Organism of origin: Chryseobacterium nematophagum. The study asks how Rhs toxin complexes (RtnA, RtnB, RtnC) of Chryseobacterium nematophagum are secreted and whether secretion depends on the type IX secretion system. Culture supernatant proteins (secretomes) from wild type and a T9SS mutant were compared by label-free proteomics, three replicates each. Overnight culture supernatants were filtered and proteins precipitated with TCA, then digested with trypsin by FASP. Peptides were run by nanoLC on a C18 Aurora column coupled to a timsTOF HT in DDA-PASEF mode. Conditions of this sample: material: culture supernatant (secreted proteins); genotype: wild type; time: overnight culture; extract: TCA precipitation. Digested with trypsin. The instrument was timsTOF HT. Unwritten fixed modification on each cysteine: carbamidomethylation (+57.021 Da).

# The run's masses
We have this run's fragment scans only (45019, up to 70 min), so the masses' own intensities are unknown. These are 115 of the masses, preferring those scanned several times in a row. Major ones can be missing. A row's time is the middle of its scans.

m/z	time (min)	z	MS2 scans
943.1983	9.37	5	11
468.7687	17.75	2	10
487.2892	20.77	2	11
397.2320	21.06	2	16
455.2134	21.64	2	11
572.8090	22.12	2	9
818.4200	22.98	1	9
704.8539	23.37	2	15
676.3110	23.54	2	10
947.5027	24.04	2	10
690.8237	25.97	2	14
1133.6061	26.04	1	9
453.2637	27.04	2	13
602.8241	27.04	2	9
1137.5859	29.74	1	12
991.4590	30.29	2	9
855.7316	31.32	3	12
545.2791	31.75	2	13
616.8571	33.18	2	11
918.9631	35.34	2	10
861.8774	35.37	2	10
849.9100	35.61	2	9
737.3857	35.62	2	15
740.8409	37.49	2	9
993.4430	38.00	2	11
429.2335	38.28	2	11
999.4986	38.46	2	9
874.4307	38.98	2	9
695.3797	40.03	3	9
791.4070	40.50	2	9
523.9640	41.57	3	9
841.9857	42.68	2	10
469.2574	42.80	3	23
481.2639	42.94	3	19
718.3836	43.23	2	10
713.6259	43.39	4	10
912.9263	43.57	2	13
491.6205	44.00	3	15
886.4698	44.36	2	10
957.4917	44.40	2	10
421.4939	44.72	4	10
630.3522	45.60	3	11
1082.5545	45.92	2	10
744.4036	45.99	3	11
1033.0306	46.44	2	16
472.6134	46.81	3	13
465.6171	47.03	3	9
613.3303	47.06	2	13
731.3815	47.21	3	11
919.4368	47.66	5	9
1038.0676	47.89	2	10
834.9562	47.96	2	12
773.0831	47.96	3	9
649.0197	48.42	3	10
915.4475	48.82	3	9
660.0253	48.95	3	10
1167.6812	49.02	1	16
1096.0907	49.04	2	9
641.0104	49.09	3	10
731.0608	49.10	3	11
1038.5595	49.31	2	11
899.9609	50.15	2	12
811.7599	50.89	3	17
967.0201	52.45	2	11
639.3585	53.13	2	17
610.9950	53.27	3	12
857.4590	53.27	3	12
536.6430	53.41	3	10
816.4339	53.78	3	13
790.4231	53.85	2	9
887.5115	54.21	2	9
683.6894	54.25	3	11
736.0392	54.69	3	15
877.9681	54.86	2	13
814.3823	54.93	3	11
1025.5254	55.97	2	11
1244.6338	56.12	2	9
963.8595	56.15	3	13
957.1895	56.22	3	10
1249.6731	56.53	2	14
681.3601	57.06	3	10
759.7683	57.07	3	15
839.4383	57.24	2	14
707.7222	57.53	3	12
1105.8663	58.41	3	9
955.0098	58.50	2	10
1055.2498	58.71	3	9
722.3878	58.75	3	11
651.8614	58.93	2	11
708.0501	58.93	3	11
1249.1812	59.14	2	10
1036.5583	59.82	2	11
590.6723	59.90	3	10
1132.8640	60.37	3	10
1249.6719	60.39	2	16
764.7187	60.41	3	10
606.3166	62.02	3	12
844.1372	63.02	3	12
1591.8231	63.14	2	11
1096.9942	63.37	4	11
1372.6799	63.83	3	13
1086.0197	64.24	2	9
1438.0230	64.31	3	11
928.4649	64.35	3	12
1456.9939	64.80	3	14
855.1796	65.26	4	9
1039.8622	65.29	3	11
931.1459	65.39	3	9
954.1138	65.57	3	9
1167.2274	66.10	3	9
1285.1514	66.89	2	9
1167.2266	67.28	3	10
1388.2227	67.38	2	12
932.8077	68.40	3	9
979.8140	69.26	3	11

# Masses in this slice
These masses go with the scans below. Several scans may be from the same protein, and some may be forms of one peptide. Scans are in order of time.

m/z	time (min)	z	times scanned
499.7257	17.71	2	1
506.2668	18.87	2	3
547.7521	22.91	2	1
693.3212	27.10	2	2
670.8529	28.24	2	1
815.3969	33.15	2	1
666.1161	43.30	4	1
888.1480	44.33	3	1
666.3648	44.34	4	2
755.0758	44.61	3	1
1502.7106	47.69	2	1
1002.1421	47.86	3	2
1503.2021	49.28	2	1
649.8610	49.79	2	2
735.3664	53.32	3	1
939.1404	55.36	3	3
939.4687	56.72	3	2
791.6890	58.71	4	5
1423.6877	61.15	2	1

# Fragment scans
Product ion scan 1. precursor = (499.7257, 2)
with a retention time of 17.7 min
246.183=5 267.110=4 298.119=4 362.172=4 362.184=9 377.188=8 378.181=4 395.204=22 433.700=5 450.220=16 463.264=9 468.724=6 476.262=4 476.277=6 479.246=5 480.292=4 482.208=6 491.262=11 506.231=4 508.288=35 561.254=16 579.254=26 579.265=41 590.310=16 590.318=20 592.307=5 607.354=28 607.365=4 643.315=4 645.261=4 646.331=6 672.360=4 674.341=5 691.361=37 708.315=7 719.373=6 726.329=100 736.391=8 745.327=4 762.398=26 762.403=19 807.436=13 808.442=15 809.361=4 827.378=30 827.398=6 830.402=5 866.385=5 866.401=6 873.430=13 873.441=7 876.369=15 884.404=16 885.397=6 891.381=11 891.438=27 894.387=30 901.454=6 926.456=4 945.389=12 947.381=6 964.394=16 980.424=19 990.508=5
Leading candidate: NGTFESSEK
Confidence: very high
From: T9SS C-terminal target domain-containing protein (D1632_17445, A0A3M7L9E5)
Fragment ions: {"y4+": 450.220, "y5+": 579.265, "y6+": 726.329, "y7+": 827.378, "y8+": 884.404, "y5-H2O+": 561.254, "y6-H2O+": 708.315, "y7-H2O+": 809.361, "y8-H2O+": 866.385, "y8-H2O++": 433.700}
Looks chimeric with: KEHLVEATNTEVK [z=3] - y2+ 246.183, b3+ 395.204, b4+ 508.288, y5+ 590.318, b5+ 607.354, y6+ 691.361, y7+ 762.398, b7+ 807.436, y8+ 891.438, y9+ 990.508

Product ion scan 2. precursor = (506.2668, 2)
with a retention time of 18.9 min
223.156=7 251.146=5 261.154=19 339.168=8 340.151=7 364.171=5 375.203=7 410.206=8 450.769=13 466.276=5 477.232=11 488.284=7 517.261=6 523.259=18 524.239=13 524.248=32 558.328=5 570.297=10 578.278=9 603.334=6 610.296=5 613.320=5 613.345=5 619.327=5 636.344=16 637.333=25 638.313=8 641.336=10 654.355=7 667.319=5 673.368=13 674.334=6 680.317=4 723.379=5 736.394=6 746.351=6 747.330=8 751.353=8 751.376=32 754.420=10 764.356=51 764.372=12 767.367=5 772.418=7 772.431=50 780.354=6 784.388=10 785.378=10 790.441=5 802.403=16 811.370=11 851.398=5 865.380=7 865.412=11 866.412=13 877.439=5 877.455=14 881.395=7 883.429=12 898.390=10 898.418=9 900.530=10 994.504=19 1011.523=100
Leading candidate: (pyro)-QVQANLNNK
Confidence: very high
From: T9SS C-terminal target domain-containing protein (D1632_17445, A0A3M7L9E5)
Fragment ions: {"y2+": 261.154, "y3+": 375.203, "y4+": 488.284, "y6+": 673.368, "b3+": 339.168, "b4+": 410.206, "b5+": 524.248, "b6+": 637.333, "b7+": 751.376, "b8+": 865.412, "y7-NH3+": 784.388, "b6-H2O+": 619.327, "a7+": 723.379, "prec+": 1011.523}

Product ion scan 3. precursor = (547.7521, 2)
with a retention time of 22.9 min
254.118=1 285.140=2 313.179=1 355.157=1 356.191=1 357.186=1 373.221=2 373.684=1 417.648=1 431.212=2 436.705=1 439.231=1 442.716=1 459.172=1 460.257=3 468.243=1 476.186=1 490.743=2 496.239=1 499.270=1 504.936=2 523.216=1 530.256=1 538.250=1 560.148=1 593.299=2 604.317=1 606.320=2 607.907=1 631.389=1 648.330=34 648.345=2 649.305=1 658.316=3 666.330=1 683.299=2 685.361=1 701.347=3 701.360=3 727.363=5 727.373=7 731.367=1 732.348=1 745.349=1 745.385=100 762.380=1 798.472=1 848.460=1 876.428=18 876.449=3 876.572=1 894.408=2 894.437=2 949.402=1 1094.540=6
Leading candidate: SMMPTSSPTR
Confidence: very high
From: T9SS C-terminal target domain-containing protein (D1632_17445, A0A3M7L9E5)
Fragment ions: {"y3+": 373.221, "y4+": 460.257, "y6+": 648.330, "y7+": 745.385, "y8+": 876.428, "y3-NH3+": 356.191, "y5-NH3+": 530.256, "y7-H2O+": 727.373}

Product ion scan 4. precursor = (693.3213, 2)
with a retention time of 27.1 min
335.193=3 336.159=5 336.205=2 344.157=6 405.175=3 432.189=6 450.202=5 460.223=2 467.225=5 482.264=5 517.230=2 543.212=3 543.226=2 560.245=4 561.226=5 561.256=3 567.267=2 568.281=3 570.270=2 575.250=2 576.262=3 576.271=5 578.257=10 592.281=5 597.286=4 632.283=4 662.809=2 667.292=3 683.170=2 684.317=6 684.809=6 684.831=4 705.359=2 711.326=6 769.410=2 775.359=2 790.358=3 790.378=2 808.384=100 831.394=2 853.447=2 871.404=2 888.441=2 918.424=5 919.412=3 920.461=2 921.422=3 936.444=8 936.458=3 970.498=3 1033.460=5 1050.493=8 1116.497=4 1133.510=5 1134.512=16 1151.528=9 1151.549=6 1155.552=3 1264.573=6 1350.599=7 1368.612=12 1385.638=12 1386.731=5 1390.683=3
Leading candidate: SFTNQPNDFTSK
Confidence: very high
From: T9SS C-terminal target domain-containing protein (D1632_17445, A0A3M7L9E5)
Fragment ions: {"y3+": 335.193, "y4+": 482.264, "y5+": 597.286, "y6+": 711.326, "y7+": 808.384, "y8+": 936.444, "y9+": 1050.493, "y10+": 1151.528, "y10++": 576.271, "b3+": 336.159, "b4+": 450.202, "b5+": 578.257, "y7-H2O+": 790.378, "y8-H2O+": 918.424, "y8-NH3+": 919.412, "y9-NH3+": 1033.460, "y9-NH3++": 517.230, "y10-H2O+": 1133.510, "y10-NH3+": 1134.512, "y10-H2O++": 567.267, "b4-H2O+": 432.189, "b5-H2O+": 560.245, "b5-NH3+": 561.226, "prec-H2O++": 684.317, "prec-NH3++": 684.809, "prec+": 1385.638, "int(TNQ)": 344.157, "int(PNDFT)": 575.250}

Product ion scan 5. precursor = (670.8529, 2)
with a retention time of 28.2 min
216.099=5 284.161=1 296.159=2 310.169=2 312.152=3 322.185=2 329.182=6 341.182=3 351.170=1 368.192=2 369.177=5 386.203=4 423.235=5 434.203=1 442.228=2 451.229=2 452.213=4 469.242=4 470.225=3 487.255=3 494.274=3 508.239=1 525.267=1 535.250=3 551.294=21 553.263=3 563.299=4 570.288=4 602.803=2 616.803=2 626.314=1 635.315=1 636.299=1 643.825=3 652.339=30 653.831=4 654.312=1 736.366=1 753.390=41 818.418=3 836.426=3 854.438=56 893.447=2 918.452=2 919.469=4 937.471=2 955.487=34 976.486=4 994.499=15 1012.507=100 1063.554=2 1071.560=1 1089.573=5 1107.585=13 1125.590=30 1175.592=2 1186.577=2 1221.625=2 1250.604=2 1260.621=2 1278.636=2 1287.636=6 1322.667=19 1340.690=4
Leading candidate: TNLGTTTTGATFR
Confidence: high
From: T9SS C-terminal target domain-containing protein (D1632_17445, A0A3M7L9E5)
Fragment ions: {"y2+": 322.185, "y3+": 423.235, "y4+": 494.274, "y5+": 551.294, "y6+": 652.339, "y7+": 753.390, "y8+": 854.438, "y9+": 955.487, "y10+": 1012.507, "y11+": 1125.590, "y11++": 563.299, "b2+": 216.099, "b3+": 329.182, "b4+": 386.203, "b5+": 487.255, "b10+": 918.452, "y6-NH3+": 635.315, "y7-NH3+": 736.366, "y8-H2O+": 836.426, "y9-H2O+": 937.471, "y10-H2O+": 994.499, "y11-H2O+": 1107.585, "y12-H2O+": 1221.625, "b3-NH3+": 312.152, "b4-H2O+": 368.192, "b4-NH3+": 369.177, "b5-H2O+": 469.242, "b5-NH3+": 470.225, "b6-H2O+": 570.288, "prec+": 1340.690}

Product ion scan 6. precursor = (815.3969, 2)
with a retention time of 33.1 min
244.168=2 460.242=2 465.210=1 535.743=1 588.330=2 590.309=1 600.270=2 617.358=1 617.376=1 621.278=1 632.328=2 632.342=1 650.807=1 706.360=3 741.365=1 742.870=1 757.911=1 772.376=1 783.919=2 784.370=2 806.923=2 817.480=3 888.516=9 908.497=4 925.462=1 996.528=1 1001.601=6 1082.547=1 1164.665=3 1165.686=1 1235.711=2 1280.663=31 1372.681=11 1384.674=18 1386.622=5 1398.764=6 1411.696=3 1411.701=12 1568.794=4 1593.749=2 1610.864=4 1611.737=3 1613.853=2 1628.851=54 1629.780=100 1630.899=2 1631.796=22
Relative to scan 3, the neutral mass is about 535.29 Da heavier. Moved by the same mass: that scan's y3+ to 908.497 (y7+ here), y7+ to 1280.663 (y11+ here), y8+ to 1411.701 (y12+ here).
Leading candidate: SMMPTSSPTRYFPK
Confidence: high
From: T9SS C-terminal target domain-containing protein (D1632_17445, A0A3M7L9E5)
Fragment ions: {"y2+": 244.168, "y7+": 908.497, "y9+": 1082.547, "y11+": 1280.663, "y12+": 1411.701, "y12++": 706.360, "b12+": 1386.622, "y11-NH3++": 632.328, "prec+": 1629.780}

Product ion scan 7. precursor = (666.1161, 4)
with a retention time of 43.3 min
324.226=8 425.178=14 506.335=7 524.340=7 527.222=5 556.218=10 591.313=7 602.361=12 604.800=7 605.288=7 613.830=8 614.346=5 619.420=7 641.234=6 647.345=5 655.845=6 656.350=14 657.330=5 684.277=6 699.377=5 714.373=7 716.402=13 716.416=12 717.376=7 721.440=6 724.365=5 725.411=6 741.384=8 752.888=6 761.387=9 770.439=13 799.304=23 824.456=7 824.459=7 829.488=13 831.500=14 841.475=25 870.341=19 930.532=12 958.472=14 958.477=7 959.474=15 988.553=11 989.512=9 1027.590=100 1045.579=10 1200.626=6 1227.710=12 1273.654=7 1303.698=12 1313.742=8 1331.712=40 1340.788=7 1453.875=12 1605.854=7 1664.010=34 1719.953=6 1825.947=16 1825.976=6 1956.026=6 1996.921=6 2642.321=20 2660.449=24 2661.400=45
Leading candidate: SAHEMGADAKPIIISIPTLNGKIER
Confidence: very high
From: T9SS C-terminal target domain-containing protein (D1632_17445, A0A3M7L9E5)
Fragment ions: {"y5+": 602.361, "y6+": 716.402, "y7+": 829.488, "y8+": 930.532, "y9+": 1027.590, "y11+": 1227.710, "y12+": 1340.788, "y13+": 1453.875, "y15+": 1664.010, "b4+": 425.178, "b5+": 556.218, "b7+": 684.277, "b8+": 799.304, "b9+": 870.341, "b15++": 761.387, "y6-NH3+": 699.377, "int(PII)": 324.226, "int(PIIIS)": 524.340}

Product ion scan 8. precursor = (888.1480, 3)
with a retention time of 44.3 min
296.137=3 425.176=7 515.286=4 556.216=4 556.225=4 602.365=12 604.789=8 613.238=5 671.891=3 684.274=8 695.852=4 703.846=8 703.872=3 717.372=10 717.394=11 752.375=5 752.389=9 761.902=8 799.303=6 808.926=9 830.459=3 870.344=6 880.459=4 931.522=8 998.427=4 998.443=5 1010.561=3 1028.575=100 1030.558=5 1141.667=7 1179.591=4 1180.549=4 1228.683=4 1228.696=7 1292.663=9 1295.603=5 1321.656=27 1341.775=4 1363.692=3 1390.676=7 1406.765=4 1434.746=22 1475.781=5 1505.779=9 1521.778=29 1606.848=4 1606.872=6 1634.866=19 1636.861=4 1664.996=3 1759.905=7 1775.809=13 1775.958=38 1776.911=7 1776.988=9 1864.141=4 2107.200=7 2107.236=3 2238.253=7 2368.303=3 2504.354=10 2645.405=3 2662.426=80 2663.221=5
Relative to scan 7, the neutral mass is about 0.99 Da heavier. The peaks in common include scan 7's b4+, b5+, b7+, b8+, b9+ and y5+. Moved by the same mass: scan 7's y6+ to 717.394, y7+ to 830.459, y8+ to 931.522, y9+ to 1028.575, y11+ to 1228.683.
Leading candidate: SAHEMGADAKPIIISIPTLN(deam)GKIER
Confidence: very high
From: T9SS C-terminal target domain-containing protein (D1632_17445, A0A3M7L9E5)
Fragment ions: {"y5+": 602.365, "y6+": 717.394, "y7+": 830.459, "y8+": 931.522, "y9+": 1028.575, "y10+": 1141.667, "y11+": 1228.683, "y12+": 1341.775, "y15+": 1664.996, "y17+": 1864.141, "y20+": 2107.200, "y21+": 2238.253, "y23+": 2504.354, "b3+": 296.137, "b4+": 425.176, "b5+": 556.216, "b6+": 613.238, "b7+": 684.274, "b8+": 799.303, "b9+": 870.344, "b10+": 998.443, "b12++": 604.789, "b13+": 1321.656, "b14+": 1434.746, "b15+": 1521.778, "b16+": 1634.866, "y9-H2O+": 1010.561, "b15-H2O++": 752.389, "b16-H2O++": 808.926, "a16+": 1606.872, "prec+": 2662.426}

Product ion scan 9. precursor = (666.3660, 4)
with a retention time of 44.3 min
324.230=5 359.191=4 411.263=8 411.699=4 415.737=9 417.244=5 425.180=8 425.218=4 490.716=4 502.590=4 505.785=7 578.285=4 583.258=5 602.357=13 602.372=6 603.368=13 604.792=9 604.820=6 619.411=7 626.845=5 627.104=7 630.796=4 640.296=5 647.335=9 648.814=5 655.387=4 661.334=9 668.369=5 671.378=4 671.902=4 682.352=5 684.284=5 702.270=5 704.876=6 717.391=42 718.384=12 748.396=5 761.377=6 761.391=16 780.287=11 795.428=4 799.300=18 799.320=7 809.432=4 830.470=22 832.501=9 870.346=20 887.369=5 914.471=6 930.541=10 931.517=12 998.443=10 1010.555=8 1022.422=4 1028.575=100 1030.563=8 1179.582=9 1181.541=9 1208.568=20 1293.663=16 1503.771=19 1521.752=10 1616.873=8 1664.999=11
Same neutral mass as scan 8, at another charge and at about the same time. Recurring here: that scan's b12++, b15+, y5+, y6+, y7+, y8+, y9+ and y15+.
Leading candidate: SAHEMGADAKPIIISIPTLN(deam)GKIER
Confidence: high
From: T9SS C-terminal target domain-containing protein (D1632_17445, A0A3M7L9E5)
Fragment ions: {"y3+": 417.244, "y5+": 602.357, "y6+": 717.391, "y7+": 830.470, "y7++": 415.737, "y8+": 931.517, "y9+": 1028.575, "y12++": 671.378, "y15+": 1664.999, "y23++++": 626.845, "b4+": 425.180, "b7+": 684.284, "b8+": 799.300, "b9+": 870.346, "b10+": 998.443, "b12+": 1208.568, "b12++": 604.792, "b13++": 661.334, "b15+": 1521.752, "b15++": 761.391, "y9-H2O+": 1010.555, "y9-H2O++": 505.785, "b10-H2O++": 490.716, "b15-H2O+": 1503.771, "b16-H2O+": 1616.873, "b16-NH3++": 809.432, "int(PII)": 324.230, "int(ISIP)": 411.263}

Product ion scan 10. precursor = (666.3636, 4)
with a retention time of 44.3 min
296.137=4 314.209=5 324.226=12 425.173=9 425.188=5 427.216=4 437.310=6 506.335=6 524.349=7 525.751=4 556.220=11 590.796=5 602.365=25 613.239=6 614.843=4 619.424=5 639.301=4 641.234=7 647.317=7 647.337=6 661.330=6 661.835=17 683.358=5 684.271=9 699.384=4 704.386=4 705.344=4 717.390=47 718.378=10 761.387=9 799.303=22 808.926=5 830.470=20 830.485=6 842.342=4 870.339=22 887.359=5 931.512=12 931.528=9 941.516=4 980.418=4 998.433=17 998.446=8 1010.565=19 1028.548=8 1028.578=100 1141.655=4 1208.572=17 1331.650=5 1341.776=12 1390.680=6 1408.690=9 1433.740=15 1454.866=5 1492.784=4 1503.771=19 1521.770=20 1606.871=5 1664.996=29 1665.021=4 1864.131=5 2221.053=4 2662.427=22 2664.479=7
Same neutral mass as scan 8, at another charge and at about the same time. Shared peaks include that scan's y6+, y7+, y8+, y9+, y10+, y12+, y15+ and y17+.
Leading candidate: SAHEMGADAKPIIISIPTLN(deam)GKIER
Confidence: high
From: T9SS C-terminal target domain-containing protein (D1632_17445, A0A3M7L9E5)
Fragment ions: {"y5+": 602.365, "y6+": 717.390, "y7+": 830.470, "y8+": 931.528, "y9+": 1028.578, "y10+": 1141.655, "y11++": 614.843, "y12+": 1341.776, "y13+": 1454.866, "y15+": 1664.996, "y17+": 1864.131, "b3+": 296.137, "b4+": 425.173, "b5+": 556.220, "b6+": 613.239, "b7+": 684.271, "b8+": 799.303, "b9+": 870.339, "b10+": 998.433, "b12+": 1208.572, "b13++": 661.330, "b15+": 1521.770, "b15++": 761.387, "y6-H2O+": 699.384, "y9-H2O+": 1010.565, "b10-H2O+": 980.418, "b15-H2O+": 1503.771, "b16-H2O++": 808.926, "a9+": 842.342, "prec+": 2662.427, "int(IIS)": 314.209, "int(PII)": 324.226, "int(PTLN(deam))": 427.216, "int(PIII)": 437.310}

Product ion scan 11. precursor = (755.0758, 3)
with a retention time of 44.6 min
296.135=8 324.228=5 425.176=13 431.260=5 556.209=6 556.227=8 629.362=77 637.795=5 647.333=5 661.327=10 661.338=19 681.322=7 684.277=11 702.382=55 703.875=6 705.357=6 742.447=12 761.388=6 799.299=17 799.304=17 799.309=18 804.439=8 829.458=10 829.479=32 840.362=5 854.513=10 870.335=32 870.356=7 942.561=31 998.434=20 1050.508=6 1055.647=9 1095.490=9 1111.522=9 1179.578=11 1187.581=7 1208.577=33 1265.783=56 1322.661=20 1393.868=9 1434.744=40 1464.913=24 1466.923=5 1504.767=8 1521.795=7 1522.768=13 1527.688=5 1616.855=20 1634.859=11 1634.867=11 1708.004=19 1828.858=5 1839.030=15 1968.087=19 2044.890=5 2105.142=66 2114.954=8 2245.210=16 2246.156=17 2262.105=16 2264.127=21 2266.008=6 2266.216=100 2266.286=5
Relative to scan 7, this peptide measures about 398.23 Da lighter. Shared peaks include scan 7's b4+, b7+, b8+, b9+ and b15++. Shifted by that mass: scan 7's y7+ to 431.260 (y4+ here), y9+ to 629.362 (y6+ here), y11+ to 829.479 (y8+ here), y12+ to 942.561 (y9+ here), y13+ to 1055.647 (y10+ here).
Leading candidate: SAHEMGADAKPIIISIPTLNGK
Confidence: very high
From: T9SS C-terminal target domain-containing protein (D1632_17445, A0A3M7L9E5)
Fragment ions: {"y4+": 431.260, "y6+": 629.362, "y7+": 742.447, "y8+": 829.479, "y9+": 942.561, "y10+": 1055.647, "y12+": 1265.783, "y13+": 1393.868, "y14+": 1464.913, "y17+": 1708.004, "y17++": 854.513, "y18+": 1839.030, "y19+": 1968.087, "y20+": 2105.142, "y20+++": 702.382, "b3+": 296.135, "b4+": 425.176, "b7+": 684.277, "b8+": 799.304, "b9+": 870.335, "b10+": 998.434, "b11+": 1095.490, "b12+": 1208.577, "b13++": 661.327, "b14+": 1434.744, "b15++": 761.388, "b16+": 1634.859, "b16-H2O+": 1616.855, "int(PII)": 324.228}

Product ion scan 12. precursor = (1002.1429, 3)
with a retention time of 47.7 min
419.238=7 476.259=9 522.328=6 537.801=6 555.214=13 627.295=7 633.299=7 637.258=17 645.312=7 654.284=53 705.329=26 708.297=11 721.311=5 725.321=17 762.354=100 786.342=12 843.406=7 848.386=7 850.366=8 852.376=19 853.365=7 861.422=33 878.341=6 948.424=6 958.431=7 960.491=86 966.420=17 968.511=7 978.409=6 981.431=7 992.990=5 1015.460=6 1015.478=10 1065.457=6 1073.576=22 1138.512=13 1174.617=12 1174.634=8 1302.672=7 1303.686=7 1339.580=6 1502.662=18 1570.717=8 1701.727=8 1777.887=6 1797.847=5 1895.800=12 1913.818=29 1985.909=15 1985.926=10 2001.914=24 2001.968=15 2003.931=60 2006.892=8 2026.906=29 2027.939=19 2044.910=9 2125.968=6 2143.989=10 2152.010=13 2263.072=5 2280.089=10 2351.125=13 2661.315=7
Leading candidate: DNNPNVAQQETQYAEQTIVVGNDGPFR
Confidence: very high
From: T9SS C-terminal target domain-containing protein (D1632_17445, A0A3M7L9E5)
Fragment ions: {"y3+": 419.238, "y4+": 476.259, "y6+": 705.329, "y7+": 762.354, "y8+": 861.422, "y9+": 960.491, "y10+": 1073.576, "y11+": 1174.617, "y12+": 1302.672, "y19+": 2152.010, "y20+": 2280.089, "y21+": 2351.125, "y24+": 2661.315, "b5+": 555.214, "b6+": 654.284, "b7+": 725.321, "b8+": 853.365, "b9+": 981.431, "b12+": 1339.580, "b13+": 1502.662, "b18+": 2044.910, "b19+": 2143.989, "y8-H2O+": 843.406, "y20-NH3+": 2263.072, "b6-NH3+": 637.258, "b7-NH3+": 708.297, "b17-H2O+": 1913.818, "b18-H2O+": 2026.906, "b19-H2O+": 2125.968, "y12+ 13C": 1303.686}

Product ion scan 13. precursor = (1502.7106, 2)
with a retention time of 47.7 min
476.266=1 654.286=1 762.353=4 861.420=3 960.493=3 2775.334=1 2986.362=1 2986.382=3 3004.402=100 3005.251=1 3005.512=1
Same neutral mass as scan 12, in a different charge state and at about the same time. Shared peaks include that scan's b6+, y4+, y7+, y8+ and y9+.
Leading candidate: DNNPNVAQQETQYAEQTIVVGNDGPFR
Confidence: low
From: T9SS C-terminal target domain-containing protein (D1632_17445, A0A3M7L9E5), if the peptide is right
Fragment ions: {"y4+": 476.266, "y7+": 762.353, "y8+": 861.420, "y9+": 960.493, "y25+": 2775.334, "b6+": 654.286, "prec+": 3004.402}

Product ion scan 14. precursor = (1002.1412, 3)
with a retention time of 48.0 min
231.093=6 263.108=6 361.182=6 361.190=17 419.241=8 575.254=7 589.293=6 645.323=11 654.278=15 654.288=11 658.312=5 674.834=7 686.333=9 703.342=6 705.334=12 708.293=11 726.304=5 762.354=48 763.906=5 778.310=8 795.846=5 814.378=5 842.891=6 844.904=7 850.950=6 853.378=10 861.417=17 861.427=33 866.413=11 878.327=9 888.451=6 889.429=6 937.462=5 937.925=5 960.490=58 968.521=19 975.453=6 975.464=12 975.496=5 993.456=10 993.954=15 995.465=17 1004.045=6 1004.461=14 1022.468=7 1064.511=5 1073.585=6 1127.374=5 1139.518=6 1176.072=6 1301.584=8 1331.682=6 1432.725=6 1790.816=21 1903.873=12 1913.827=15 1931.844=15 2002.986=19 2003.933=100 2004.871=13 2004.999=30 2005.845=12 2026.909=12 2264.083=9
The same precursor as scan 12 and at about the same time. Shared peaks include scan 12's b6+, b8+, y3+, y6+, y7+, y8+, y9+ and y10+.
Leading candidate: DNNPNVAQQETQYAEQTIVVGNDGPFR
Confidence: high
From: T9SS C-terminal target domain-containing protein (D1632_17445, A0A3M7L9E5)
Fragment ions: {"y3+": 419.241, "y6+": 705.334, "y7+": 762.354, "y8+": 861.417, "y9+": 960.490, "y10+": 1073.585, "y21++": 1176.072, "b6+": 654.288, "b8+": 853.378, "b17+": 1931.844, "y16-H2O++": 888.451, "b7-NH3+": 708.293, "b17-H2O+": 1913.827, "b18-H2O+": 2026.909}

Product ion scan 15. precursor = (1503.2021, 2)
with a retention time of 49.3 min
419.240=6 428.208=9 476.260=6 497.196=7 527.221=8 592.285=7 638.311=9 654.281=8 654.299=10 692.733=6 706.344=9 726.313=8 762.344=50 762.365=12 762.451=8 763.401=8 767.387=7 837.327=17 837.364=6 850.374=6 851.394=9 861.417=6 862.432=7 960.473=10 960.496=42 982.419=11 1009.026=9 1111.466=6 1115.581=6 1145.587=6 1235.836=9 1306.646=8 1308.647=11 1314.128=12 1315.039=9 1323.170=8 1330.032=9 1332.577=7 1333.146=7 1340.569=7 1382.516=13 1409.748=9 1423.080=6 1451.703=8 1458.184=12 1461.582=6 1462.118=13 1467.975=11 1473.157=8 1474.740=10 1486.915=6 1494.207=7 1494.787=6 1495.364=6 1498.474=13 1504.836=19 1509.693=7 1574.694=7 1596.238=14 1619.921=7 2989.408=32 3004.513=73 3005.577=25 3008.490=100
Leading candidate: DNNPNVAQ(deam)QETQYAEQTIVVGNDGPFR
Confidence: very low
Other possibilities: DNNPNVAQQ(deam)ETQYAEQTIVVGNDGPFR (very low); DN(deam)NPNVAQQETQYAEQTIVVGNDGPFR (very low); DNNPN(deam)VAQQETQYAEQTIVVGNDGPFR (very low)
From: T9SS C-terminal target domain-containing protein (D1632_17445, A0A3M7L9E5), if the peptide is right
Fragment ions for the first candidate: {"y3+": 419.240, "y4+": 476.260, "y7+": 762.344, "y8+": 861.417, "y9+": 960.496, "b6+": 654.281, "b9+": 982.419, "b10+": 1111.466, "b12+": 1340.569, "b8-NH3+": 837.327, "prec-H2O++": 1494.207}

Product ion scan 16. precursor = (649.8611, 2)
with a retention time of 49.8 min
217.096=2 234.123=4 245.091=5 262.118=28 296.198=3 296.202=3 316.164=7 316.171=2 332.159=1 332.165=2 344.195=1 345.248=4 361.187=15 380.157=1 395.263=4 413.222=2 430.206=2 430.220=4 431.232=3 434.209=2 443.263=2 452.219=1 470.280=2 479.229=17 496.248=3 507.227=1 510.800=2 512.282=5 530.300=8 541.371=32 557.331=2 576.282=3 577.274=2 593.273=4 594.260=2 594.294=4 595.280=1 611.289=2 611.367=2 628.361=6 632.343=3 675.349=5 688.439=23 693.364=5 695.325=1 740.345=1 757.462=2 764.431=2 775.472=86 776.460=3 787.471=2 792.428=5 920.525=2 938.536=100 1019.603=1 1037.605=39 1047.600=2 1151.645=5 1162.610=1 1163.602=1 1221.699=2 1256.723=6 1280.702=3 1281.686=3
Leading candidate: FNVYSFPVVVK
Confidence: very high
From: T9SS C-terminal target domain-containing protein (D1632_17445, A0A3M7L9E5)
Fragment ions: {"y3+": 345.248, "y5+": 541.371, "y6+": 688.439, "y7+": 775.472, "y8+": 938.536, "y9+": 1037.605, "y10+": 1151.645, "b2+": 262.118, "b3+": 361.187, "b5+": 611.289, "y7-H2O+": 757.462, "y8-H2O+": 920.525, "b2-NH3+": 245.091, "b4-NH3+": 507.227, "b5-H2O+": 593.273, "b5-NH3+": 594.260, "b6-H2O+": 740.345, "a2+": 234.123, "int(PVV)": 296.198, "int(SFP)": 332.159, "int(FPV)": 344.195, "int(PVVV)": 395.263, "int(SFPV)": 431.232, "int(FPVV)": 443.263}

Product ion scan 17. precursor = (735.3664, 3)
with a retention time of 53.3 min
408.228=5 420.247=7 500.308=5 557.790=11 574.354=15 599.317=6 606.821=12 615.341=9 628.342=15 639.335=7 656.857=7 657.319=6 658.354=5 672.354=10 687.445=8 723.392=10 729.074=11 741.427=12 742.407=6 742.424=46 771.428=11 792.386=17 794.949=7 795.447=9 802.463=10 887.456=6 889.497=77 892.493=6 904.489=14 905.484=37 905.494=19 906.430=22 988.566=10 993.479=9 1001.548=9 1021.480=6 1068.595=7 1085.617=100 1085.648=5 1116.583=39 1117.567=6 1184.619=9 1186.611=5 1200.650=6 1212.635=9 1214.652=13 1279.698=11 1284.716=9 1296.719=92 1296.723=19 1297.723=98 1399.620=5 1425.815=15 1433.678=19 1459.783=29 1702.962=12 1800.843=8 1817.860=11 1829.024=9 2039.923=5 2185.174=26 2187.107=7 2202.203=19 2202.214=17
Leading candidate: LSSVLDGVLDNANNGWESVSK
Confidence: high
From: T9SS C-terminal target domain-containing protein (D1632_17445, A0A3M7L9E5)
Fragment ions: {"y4+": 420.247, "y7+": 792.386, "y8+": 906.430, "y13+": 1433.678, "y17+": 1817.860, "b5+": 500.308, "b6+": 615.341, "b7+": 672.354, "b8+": 771.428, "b12+": 1184.619, "y17-NH3+": 1800.843, "y19-H2O++": 993.479}

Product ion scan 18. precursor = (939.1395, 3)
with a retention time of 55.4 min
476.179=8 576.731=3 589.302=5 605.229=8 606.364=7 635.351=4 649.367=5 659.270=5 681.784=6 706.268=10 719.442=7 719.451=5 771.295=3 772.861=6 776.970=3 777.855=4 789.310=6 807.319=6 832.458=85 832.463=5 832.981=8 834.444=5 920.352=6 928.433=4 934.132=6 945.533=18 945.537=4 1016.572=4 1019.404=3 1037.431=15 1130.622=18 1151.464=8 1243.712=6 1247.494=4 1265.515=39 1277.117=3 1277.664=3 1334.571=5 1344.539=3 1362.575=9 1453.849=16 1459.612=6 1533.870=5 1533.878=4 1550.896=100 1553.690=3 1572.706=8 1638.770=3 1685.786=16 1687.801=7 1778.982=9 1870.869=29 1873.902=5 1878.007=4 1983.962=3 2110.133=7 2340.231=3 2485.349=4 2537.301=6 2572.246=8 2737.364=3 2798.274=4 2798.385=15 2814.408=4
Leading candidate: TCDVETTMVNNPPLINALPTYNIPK
Confidence: very high
From: T9SS C-terminal target domain-containing protein (D1632_17445, A0A3M7L9E5)
Fragment ions: {"y7+": 832.458, "y8+": 945.537, "y9+": 1016.572, "y10+": 1130.622, "y11+": 1243.712, "y13+": 1453.849, "y14+": 1550.896, "y15++": 832.981, "y16+": 1778.982, "y19+": 2110.133, "y21+": 2340.231, "y23++": 1277.664, "b4+": 476.179, "b5+": 605.229, "b6+": 706.268, "b7+": 807.319, "b9+": 1037.431, "b10+": 1151.464, "b11+": 1265.515, "b12+": 1362.575, "b13+": 1459.612, "b14+": 1572.706, "b15+": 1685.786, "b17+": 1870.869, "b18+": 1983.962, "b23+": 2572.246, "y14-NH3+": 1533.870, "y23-NH3+": 2537.301, "b7-H2O+": 789.310, "b8-H2O+": 920.352, "b9-H2O+": 1019.404, "b11-H2O+": 1247.494, "b12-H2O+": 1344.539, "a12+": 1334.571, "int(PTYNI)": 589.302, "int(PPLINA)": 606.364}

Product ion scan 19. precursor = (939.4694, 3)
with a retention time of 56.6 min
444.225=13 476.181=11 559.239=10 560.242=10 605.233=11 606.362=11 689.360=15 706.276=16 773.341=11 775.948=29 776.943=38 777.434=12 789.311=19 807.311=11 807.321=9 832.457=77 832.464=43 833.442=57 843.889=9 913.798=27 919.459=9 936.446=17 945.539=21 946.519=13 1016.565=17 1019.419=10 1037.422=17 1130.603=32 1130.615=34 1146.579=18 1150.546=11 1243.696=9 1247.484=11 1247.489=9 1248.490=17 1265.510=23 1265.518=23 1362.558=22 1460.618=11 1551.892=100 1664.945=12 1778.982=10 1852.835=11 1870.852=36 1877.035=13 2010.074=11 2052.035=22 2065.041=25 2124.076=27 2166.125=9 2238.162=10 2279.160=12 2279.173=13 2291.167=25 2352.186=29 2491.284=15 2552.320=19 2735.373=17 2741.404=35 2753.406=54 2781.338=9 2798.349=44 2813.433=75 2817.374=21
Leading candidate: TCDVETTMVNNPPLINALPTYNIPK selected as M+1
Confidence: moderate
Other possibilities: TCDVETTMVN(deam)NPPLINALPTYNIPK (very low)
From: T9SS C-terminal target domain-containing protein (D1632_17445, A0A3M7L9E5), if the peptide is right
Fragment ions for the first candidate: {"y7+": 832.457, "y8+": 945.539, "y9+": 1016.565, "y10+": 1130.615, "y11+": 1243.696, "y14++": 775.948, "y15+": 1664.945, "y16+": 1778.982, "b4+": 476.181, "b5+": 605.233, "b6+": 706.276, "b7+": 807.321, "b9+": 1037.422, "b11+": 1265.510, "b12+": 1362.558, "b17+": 1870.852, "b7-H2O+": 789.311, "b9-H2O+": 1019.419, "b11-H2O+": 1247.489, "b11-NH3+": 1248.490, "b17-H2O+": 1852.835, "int(PPLINA)": 606.362}

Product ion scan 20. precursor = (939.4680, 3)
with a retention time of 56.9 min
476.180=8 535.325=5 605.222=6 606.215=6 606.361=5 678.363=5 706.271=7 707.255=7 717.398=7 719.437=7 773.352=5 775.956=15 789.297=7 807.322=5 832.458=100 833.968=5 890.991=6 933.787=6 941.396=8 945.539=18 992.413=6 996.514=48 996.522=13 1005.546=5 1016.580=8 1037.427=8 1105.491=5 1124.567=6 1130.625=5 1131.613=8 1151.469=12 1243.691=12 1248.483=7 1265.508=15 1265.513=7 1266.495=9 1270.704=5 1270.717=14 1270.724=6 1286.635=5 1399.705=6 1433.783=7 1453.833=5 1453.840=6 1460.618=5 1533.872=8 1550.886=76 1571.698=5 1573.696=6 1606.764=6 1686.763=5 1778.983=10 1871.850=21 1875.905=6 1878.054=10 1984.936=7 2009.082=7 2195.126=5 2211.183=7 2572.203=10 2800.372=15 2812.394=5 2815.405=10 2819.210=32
Against scan 18, this peptide measures about 0.99 Da heavier. Shared peaks include that scan's b10+, y7+, y8+, y9+, y10+, y11+, y13+ and y14+. Moved by the same mass: scan 18's b11+ to 1266.495, b13+ to 1460.618, b14+ to 1573.696, b15+ to 1686.763, b17+ to 1871.850.
Leading candidate: TCDVETTMVNN(deam)PPLINALPTYNIPK
Confidence: moderate
Other possibilities: TCDVETTMVNNPPLINALPTYNIPK selected as M+1 (very low)
From: T9SS C-terminal target domain-containing protein (D1632_17445, A0A3M7L9E5)
Fragment ions for the first candidate: {"y7+": 832.458, "y8+": 945.539, "y9+": 1016.580, "y10+": 1130.625, "y11+": 1243.691, "y13+": 1453.840, "y14+": 1550.886, "y14++": 775.956, "y18++": 1005.546, "b4+": 476.180, "b5+": 605.222, "b6+": 706.271, "b7+": 807.322, "b9+": 1037.427, "b10+": 1151.469, "b11+": 1266.495, "b13+": 1460.618, "b14+": 1573.696, "b15+": 1686.763, "b17+": 1871.850, "b18+": 1984.936, "y6-H2O+": 717.398, "y14-NH3+": 1533.872, "y18-H2O++": 996.522, "y20-NH3+": 2195.126, "b7-H2O+": 789.297, "b11-H2O+": 1248.483, "prec-NH3+++": 933.787, "int(PPLIN)": 535.325, "int(PPLINA)": 606.361}

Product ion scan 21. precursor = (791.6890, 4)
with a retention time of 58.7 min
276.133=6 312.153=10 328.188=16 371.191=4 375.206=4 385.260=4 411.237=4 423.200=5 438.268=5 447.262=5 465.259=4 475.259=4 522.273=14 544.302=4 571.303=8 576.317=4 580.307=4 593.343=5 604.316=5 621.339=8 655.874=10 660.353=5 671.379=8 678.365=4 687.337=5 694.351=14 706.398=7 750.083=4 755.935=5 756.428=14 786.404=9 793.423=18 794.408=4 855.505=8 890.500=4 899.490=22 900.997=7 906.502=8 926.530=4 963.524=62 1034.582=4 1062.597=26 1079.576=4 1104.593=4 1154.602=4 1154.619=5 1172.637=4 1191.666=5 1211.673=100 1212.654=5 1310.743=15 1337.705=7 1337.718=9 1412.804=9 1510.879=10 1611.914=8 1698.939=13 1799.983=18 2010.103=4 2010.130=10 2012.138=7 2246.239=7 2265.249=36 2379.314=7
Leading candidate: VLDFPVDLPTGPITSTVTVPSTAVENKPLR
Confidence: very high
From: T9SS C-terminal target domain-containing protein (D1632_17445, A0A3M7L9E5)
Fragment ions: {"y3+": 385.260, "y6+": 756.428, "y7+": 855.505, "y8+": 926.530, "y11+": 1211.673, "y12+": 1310.743, "y12++": 655.874, "y13++": 706.398, "y14+": 1510.879, "y14++": 755.935, "y15+": 1611.914, "y16+": 1698.939, "y17+": 1799.983, "y19+": 2010.130, "y22+": 2265.249, "b3+": 328.188, "b4+": 475.259, "b6+": 671.379, "b7+": 786.404, "b8+": 899.490, "b11+": 1154.602, "b10-H2O+": 1079.576, "a4+": 447.262}
Looks chimeric with: VFFQVGLVNEYLR [z=2] - b4+ 522.273, y4+ 580.307, b5+ 621.339, b6+ 678.365, y5+ 694.351, y6+ 793.423, y7+ 906.502, y8+ 963.524, y9+ 1062.597, y11+ 1337.718

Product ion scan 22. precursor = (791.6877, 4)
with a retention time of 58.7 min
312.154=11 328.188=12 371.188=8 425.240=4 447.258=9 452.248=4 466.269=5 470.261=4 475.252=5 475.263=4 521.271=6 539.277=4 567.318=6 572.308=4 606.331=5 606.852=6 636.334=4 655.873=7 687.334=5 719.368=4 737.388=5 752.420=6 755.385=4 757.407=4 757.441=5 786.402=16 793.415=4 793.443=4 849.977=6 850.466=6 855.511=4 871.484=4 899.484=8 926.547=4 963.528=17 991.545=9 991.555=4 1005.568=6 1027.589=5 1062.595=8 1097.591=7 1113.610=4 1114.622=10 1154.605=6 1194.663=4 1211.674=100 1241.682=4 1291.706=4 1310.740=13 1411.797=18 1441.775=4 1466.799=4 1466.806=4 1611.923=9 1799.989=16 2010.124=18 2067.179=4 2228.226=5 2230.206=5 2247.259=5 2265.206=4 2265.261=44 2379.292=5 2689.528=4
The same precursor as scan 21 and at about the same time. The peaks in common include scan 21's y8+, y11+, y12+, y12++, y15+, y17+, y19+ and y22+.
Leading candidate: VLDFPVDLPTGPITSTVTVPSTAVENKPLR
Confidence: very high
From: T9SS C-terminal target domain-containing protein (D1632_17445, A0A3M7L9E5)
Fragment ions: {"y7+": 855.511, "y8+": 926.547, "y9+": 1027.589, "y10+": 1114.622, "y11+": 1211.674, "y11++": 606.331, "y12+": 1310.740, "y12++": 655.873, "y13+": 1411.797, "y15+": 1611.923, "y16++": 849.977, "y17+": 1799.989, "y19+": 2010.124, "y19++": 1005.568, "y20+": 2067.179, "y22+": 2265.261, "y23+++": 793.443, "y26+": 2689.528, "b3+": 328.188, "b4+": 475.252, "b5+": 572.308, "b7+": 786.402, "b8+": 899.484, "b10+": 1097.591, "b11+": 1154.605, "y11-NH3+": 1194.663, "y22-H2O+": 2247.259, "a4+": 447.258, "int(PVD)": 312.154, "int(PVDL)": 425.240, "int(PTGPI)": 466.269, "int(PTGPIT)": 567.318}

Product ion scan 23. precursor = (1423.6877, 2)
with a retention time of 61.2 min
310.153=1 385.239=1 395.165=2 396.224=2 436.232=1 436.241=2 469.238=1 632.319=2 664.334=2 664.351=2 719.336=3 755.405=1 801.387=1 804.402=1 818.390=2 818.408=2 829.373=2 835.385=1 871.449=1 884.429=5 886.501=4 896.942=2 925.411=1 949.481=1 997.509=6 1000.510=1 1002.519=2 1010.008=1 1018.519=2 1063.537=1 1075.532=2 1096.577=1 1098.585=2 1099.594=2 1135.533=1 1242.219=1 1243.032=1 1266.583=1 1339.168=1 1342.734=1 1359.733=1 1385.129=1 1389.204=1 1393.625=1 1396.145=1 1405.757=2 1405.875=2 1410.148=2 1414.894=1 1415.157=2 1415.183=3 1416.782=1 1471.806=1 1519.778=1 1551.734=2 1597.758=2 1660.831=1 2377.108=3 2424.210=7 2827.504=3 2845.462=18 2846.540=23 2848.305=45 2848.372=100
Leading candidate: GNSYPLSVTVGNPDYDAVIGYIDFNR
Confidence: high
From: T9SS C-terminal target domain-containing protein (D1632_17445, A0A3M7L9E5)
Fragment ions: {"y3+": 436.232, "y5+": 664.334, "y7+": 884.429, "y8+": 997.509, "y9+": 1096.577, "b7+": 719.336, "b8+": 818.408, "b10+": 1018.519, "b11+": 1075.532, "b8-NH3+": 801.387, "b10-H2O+": 1000.510, "prec-NH3++": 1415.183}

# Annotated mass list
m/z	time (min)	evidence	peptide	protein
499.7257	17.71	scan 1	NGTFESSEK	T9SS C-terminal target domain-containing protein (A0A3M7L9E5)
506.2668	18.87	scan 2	(pyro)-QVQANLNNK	T9SS C-terminal target domain-containing protein (A0A3M7L9E5)
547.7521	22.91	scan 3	SMMPTSSPTR	T9SS C-terminal target domain-containing protein (A0A3M7L9E5)
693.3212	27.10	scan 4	SFTNQPNDFTSK	T9SS C-terminal target domain-containing protein (A0A3M7L9E5)
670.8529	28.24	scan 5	TNLGTTTTGATFR	T9SS C-terminal target domain-containing protein (A0A3M7L9E5)
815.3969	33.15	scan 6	SMMPTSSPTRYFPK	T9SS C-terminal target domain-containing protein (A0A3M7L9E5)
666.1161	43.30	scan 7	SAHEMGADAKPIIISIPTLNGKIER	T9SS C-terminal target domain-containing protein (A0A3M7L9E5)
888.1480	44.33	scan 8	SAHEMGADAKPIIISIPTLN(deam)GKIER	T9SS C-terminal target domain-containing protein (A0A3M7L9E5)
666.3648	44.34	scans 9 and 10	SAHEMGADAKPIIISIPTLN(deam)GKIER	T9SS C-terminal target domain-containing protein (A0A3M7L9E5)
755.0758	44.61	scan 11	SAHEMGADAKPIIISIPTLNGK	T9SS C-terminal target domain-containing protein (A0A3M7L9E5)
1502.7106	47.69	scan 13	DNNPNVAQQETQYAEQTIVVGNDGPFR (uncertain)	T9SS C-terminal target domain-containing protein (A0A3M7L9E5), if the peptide is right
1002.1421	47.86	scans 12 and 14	DNNPNVAQQETQYAEQTIVVGNDGPFR	T9SS C-terminal target domain-containing protein (A0A3M7L9E5)
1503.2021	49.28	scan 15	DNNPNVAQ(deam)QETQYAEQTIVVGNDGPFR (only a guess)	T9SS C-terminal target domain-containing protein (A0A3M7L9E5), if the peptide is right
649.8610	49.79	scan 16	FNVYSFPVVVK	T9SS C-terminal target domain-containing protein (A0A3M7L9E5)
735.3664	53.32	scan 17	LSSVLDGVLDNANNGWESVSK	T9SS C-terminal target domain-containing protein (A0A3M7L9E5)
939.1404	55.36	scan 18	TCDVETTMVNNPPLINALPTYNIPK	T9SS C-terminal target domain-containing protein (A0A3M7L9E5)
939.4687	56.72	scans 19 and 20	TCDVETTMVNNPPLINALPTYNIPK selected as M+1 (uncertain)	T9SS C-terminal target domain-containing protein (A0A3M7L9E5), if the peptide is right
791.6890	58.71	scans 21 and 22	VLDFPVDLPTGPITSTVTVPSTAVENKPLR	T9SS C-terminal target domain-containing protein (A0A3M7L9E5)
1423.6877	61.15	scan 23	GNSYPLSVTVGNPDYDAVIGYIDFNR	T9SS C-terminal target domain-containing protein (A0A3M7L9E5)

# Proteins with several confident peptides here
- Scans 1, 2, 3, 4, 5, 6, 7, 8, 9, 10, 11, 12, 14, 16, 17, 18, 20, 21, 22 and 23: 14 peptides of T9SS C-terminal target domain-containing protein (D1632_17445, A0A3M7L9E5). These scans cover residues 61-96, 188-199, 412-445, 480-527, 540-566 and 803-867 of its 990 residues. Scans 13, 15 and 19 may belong here too.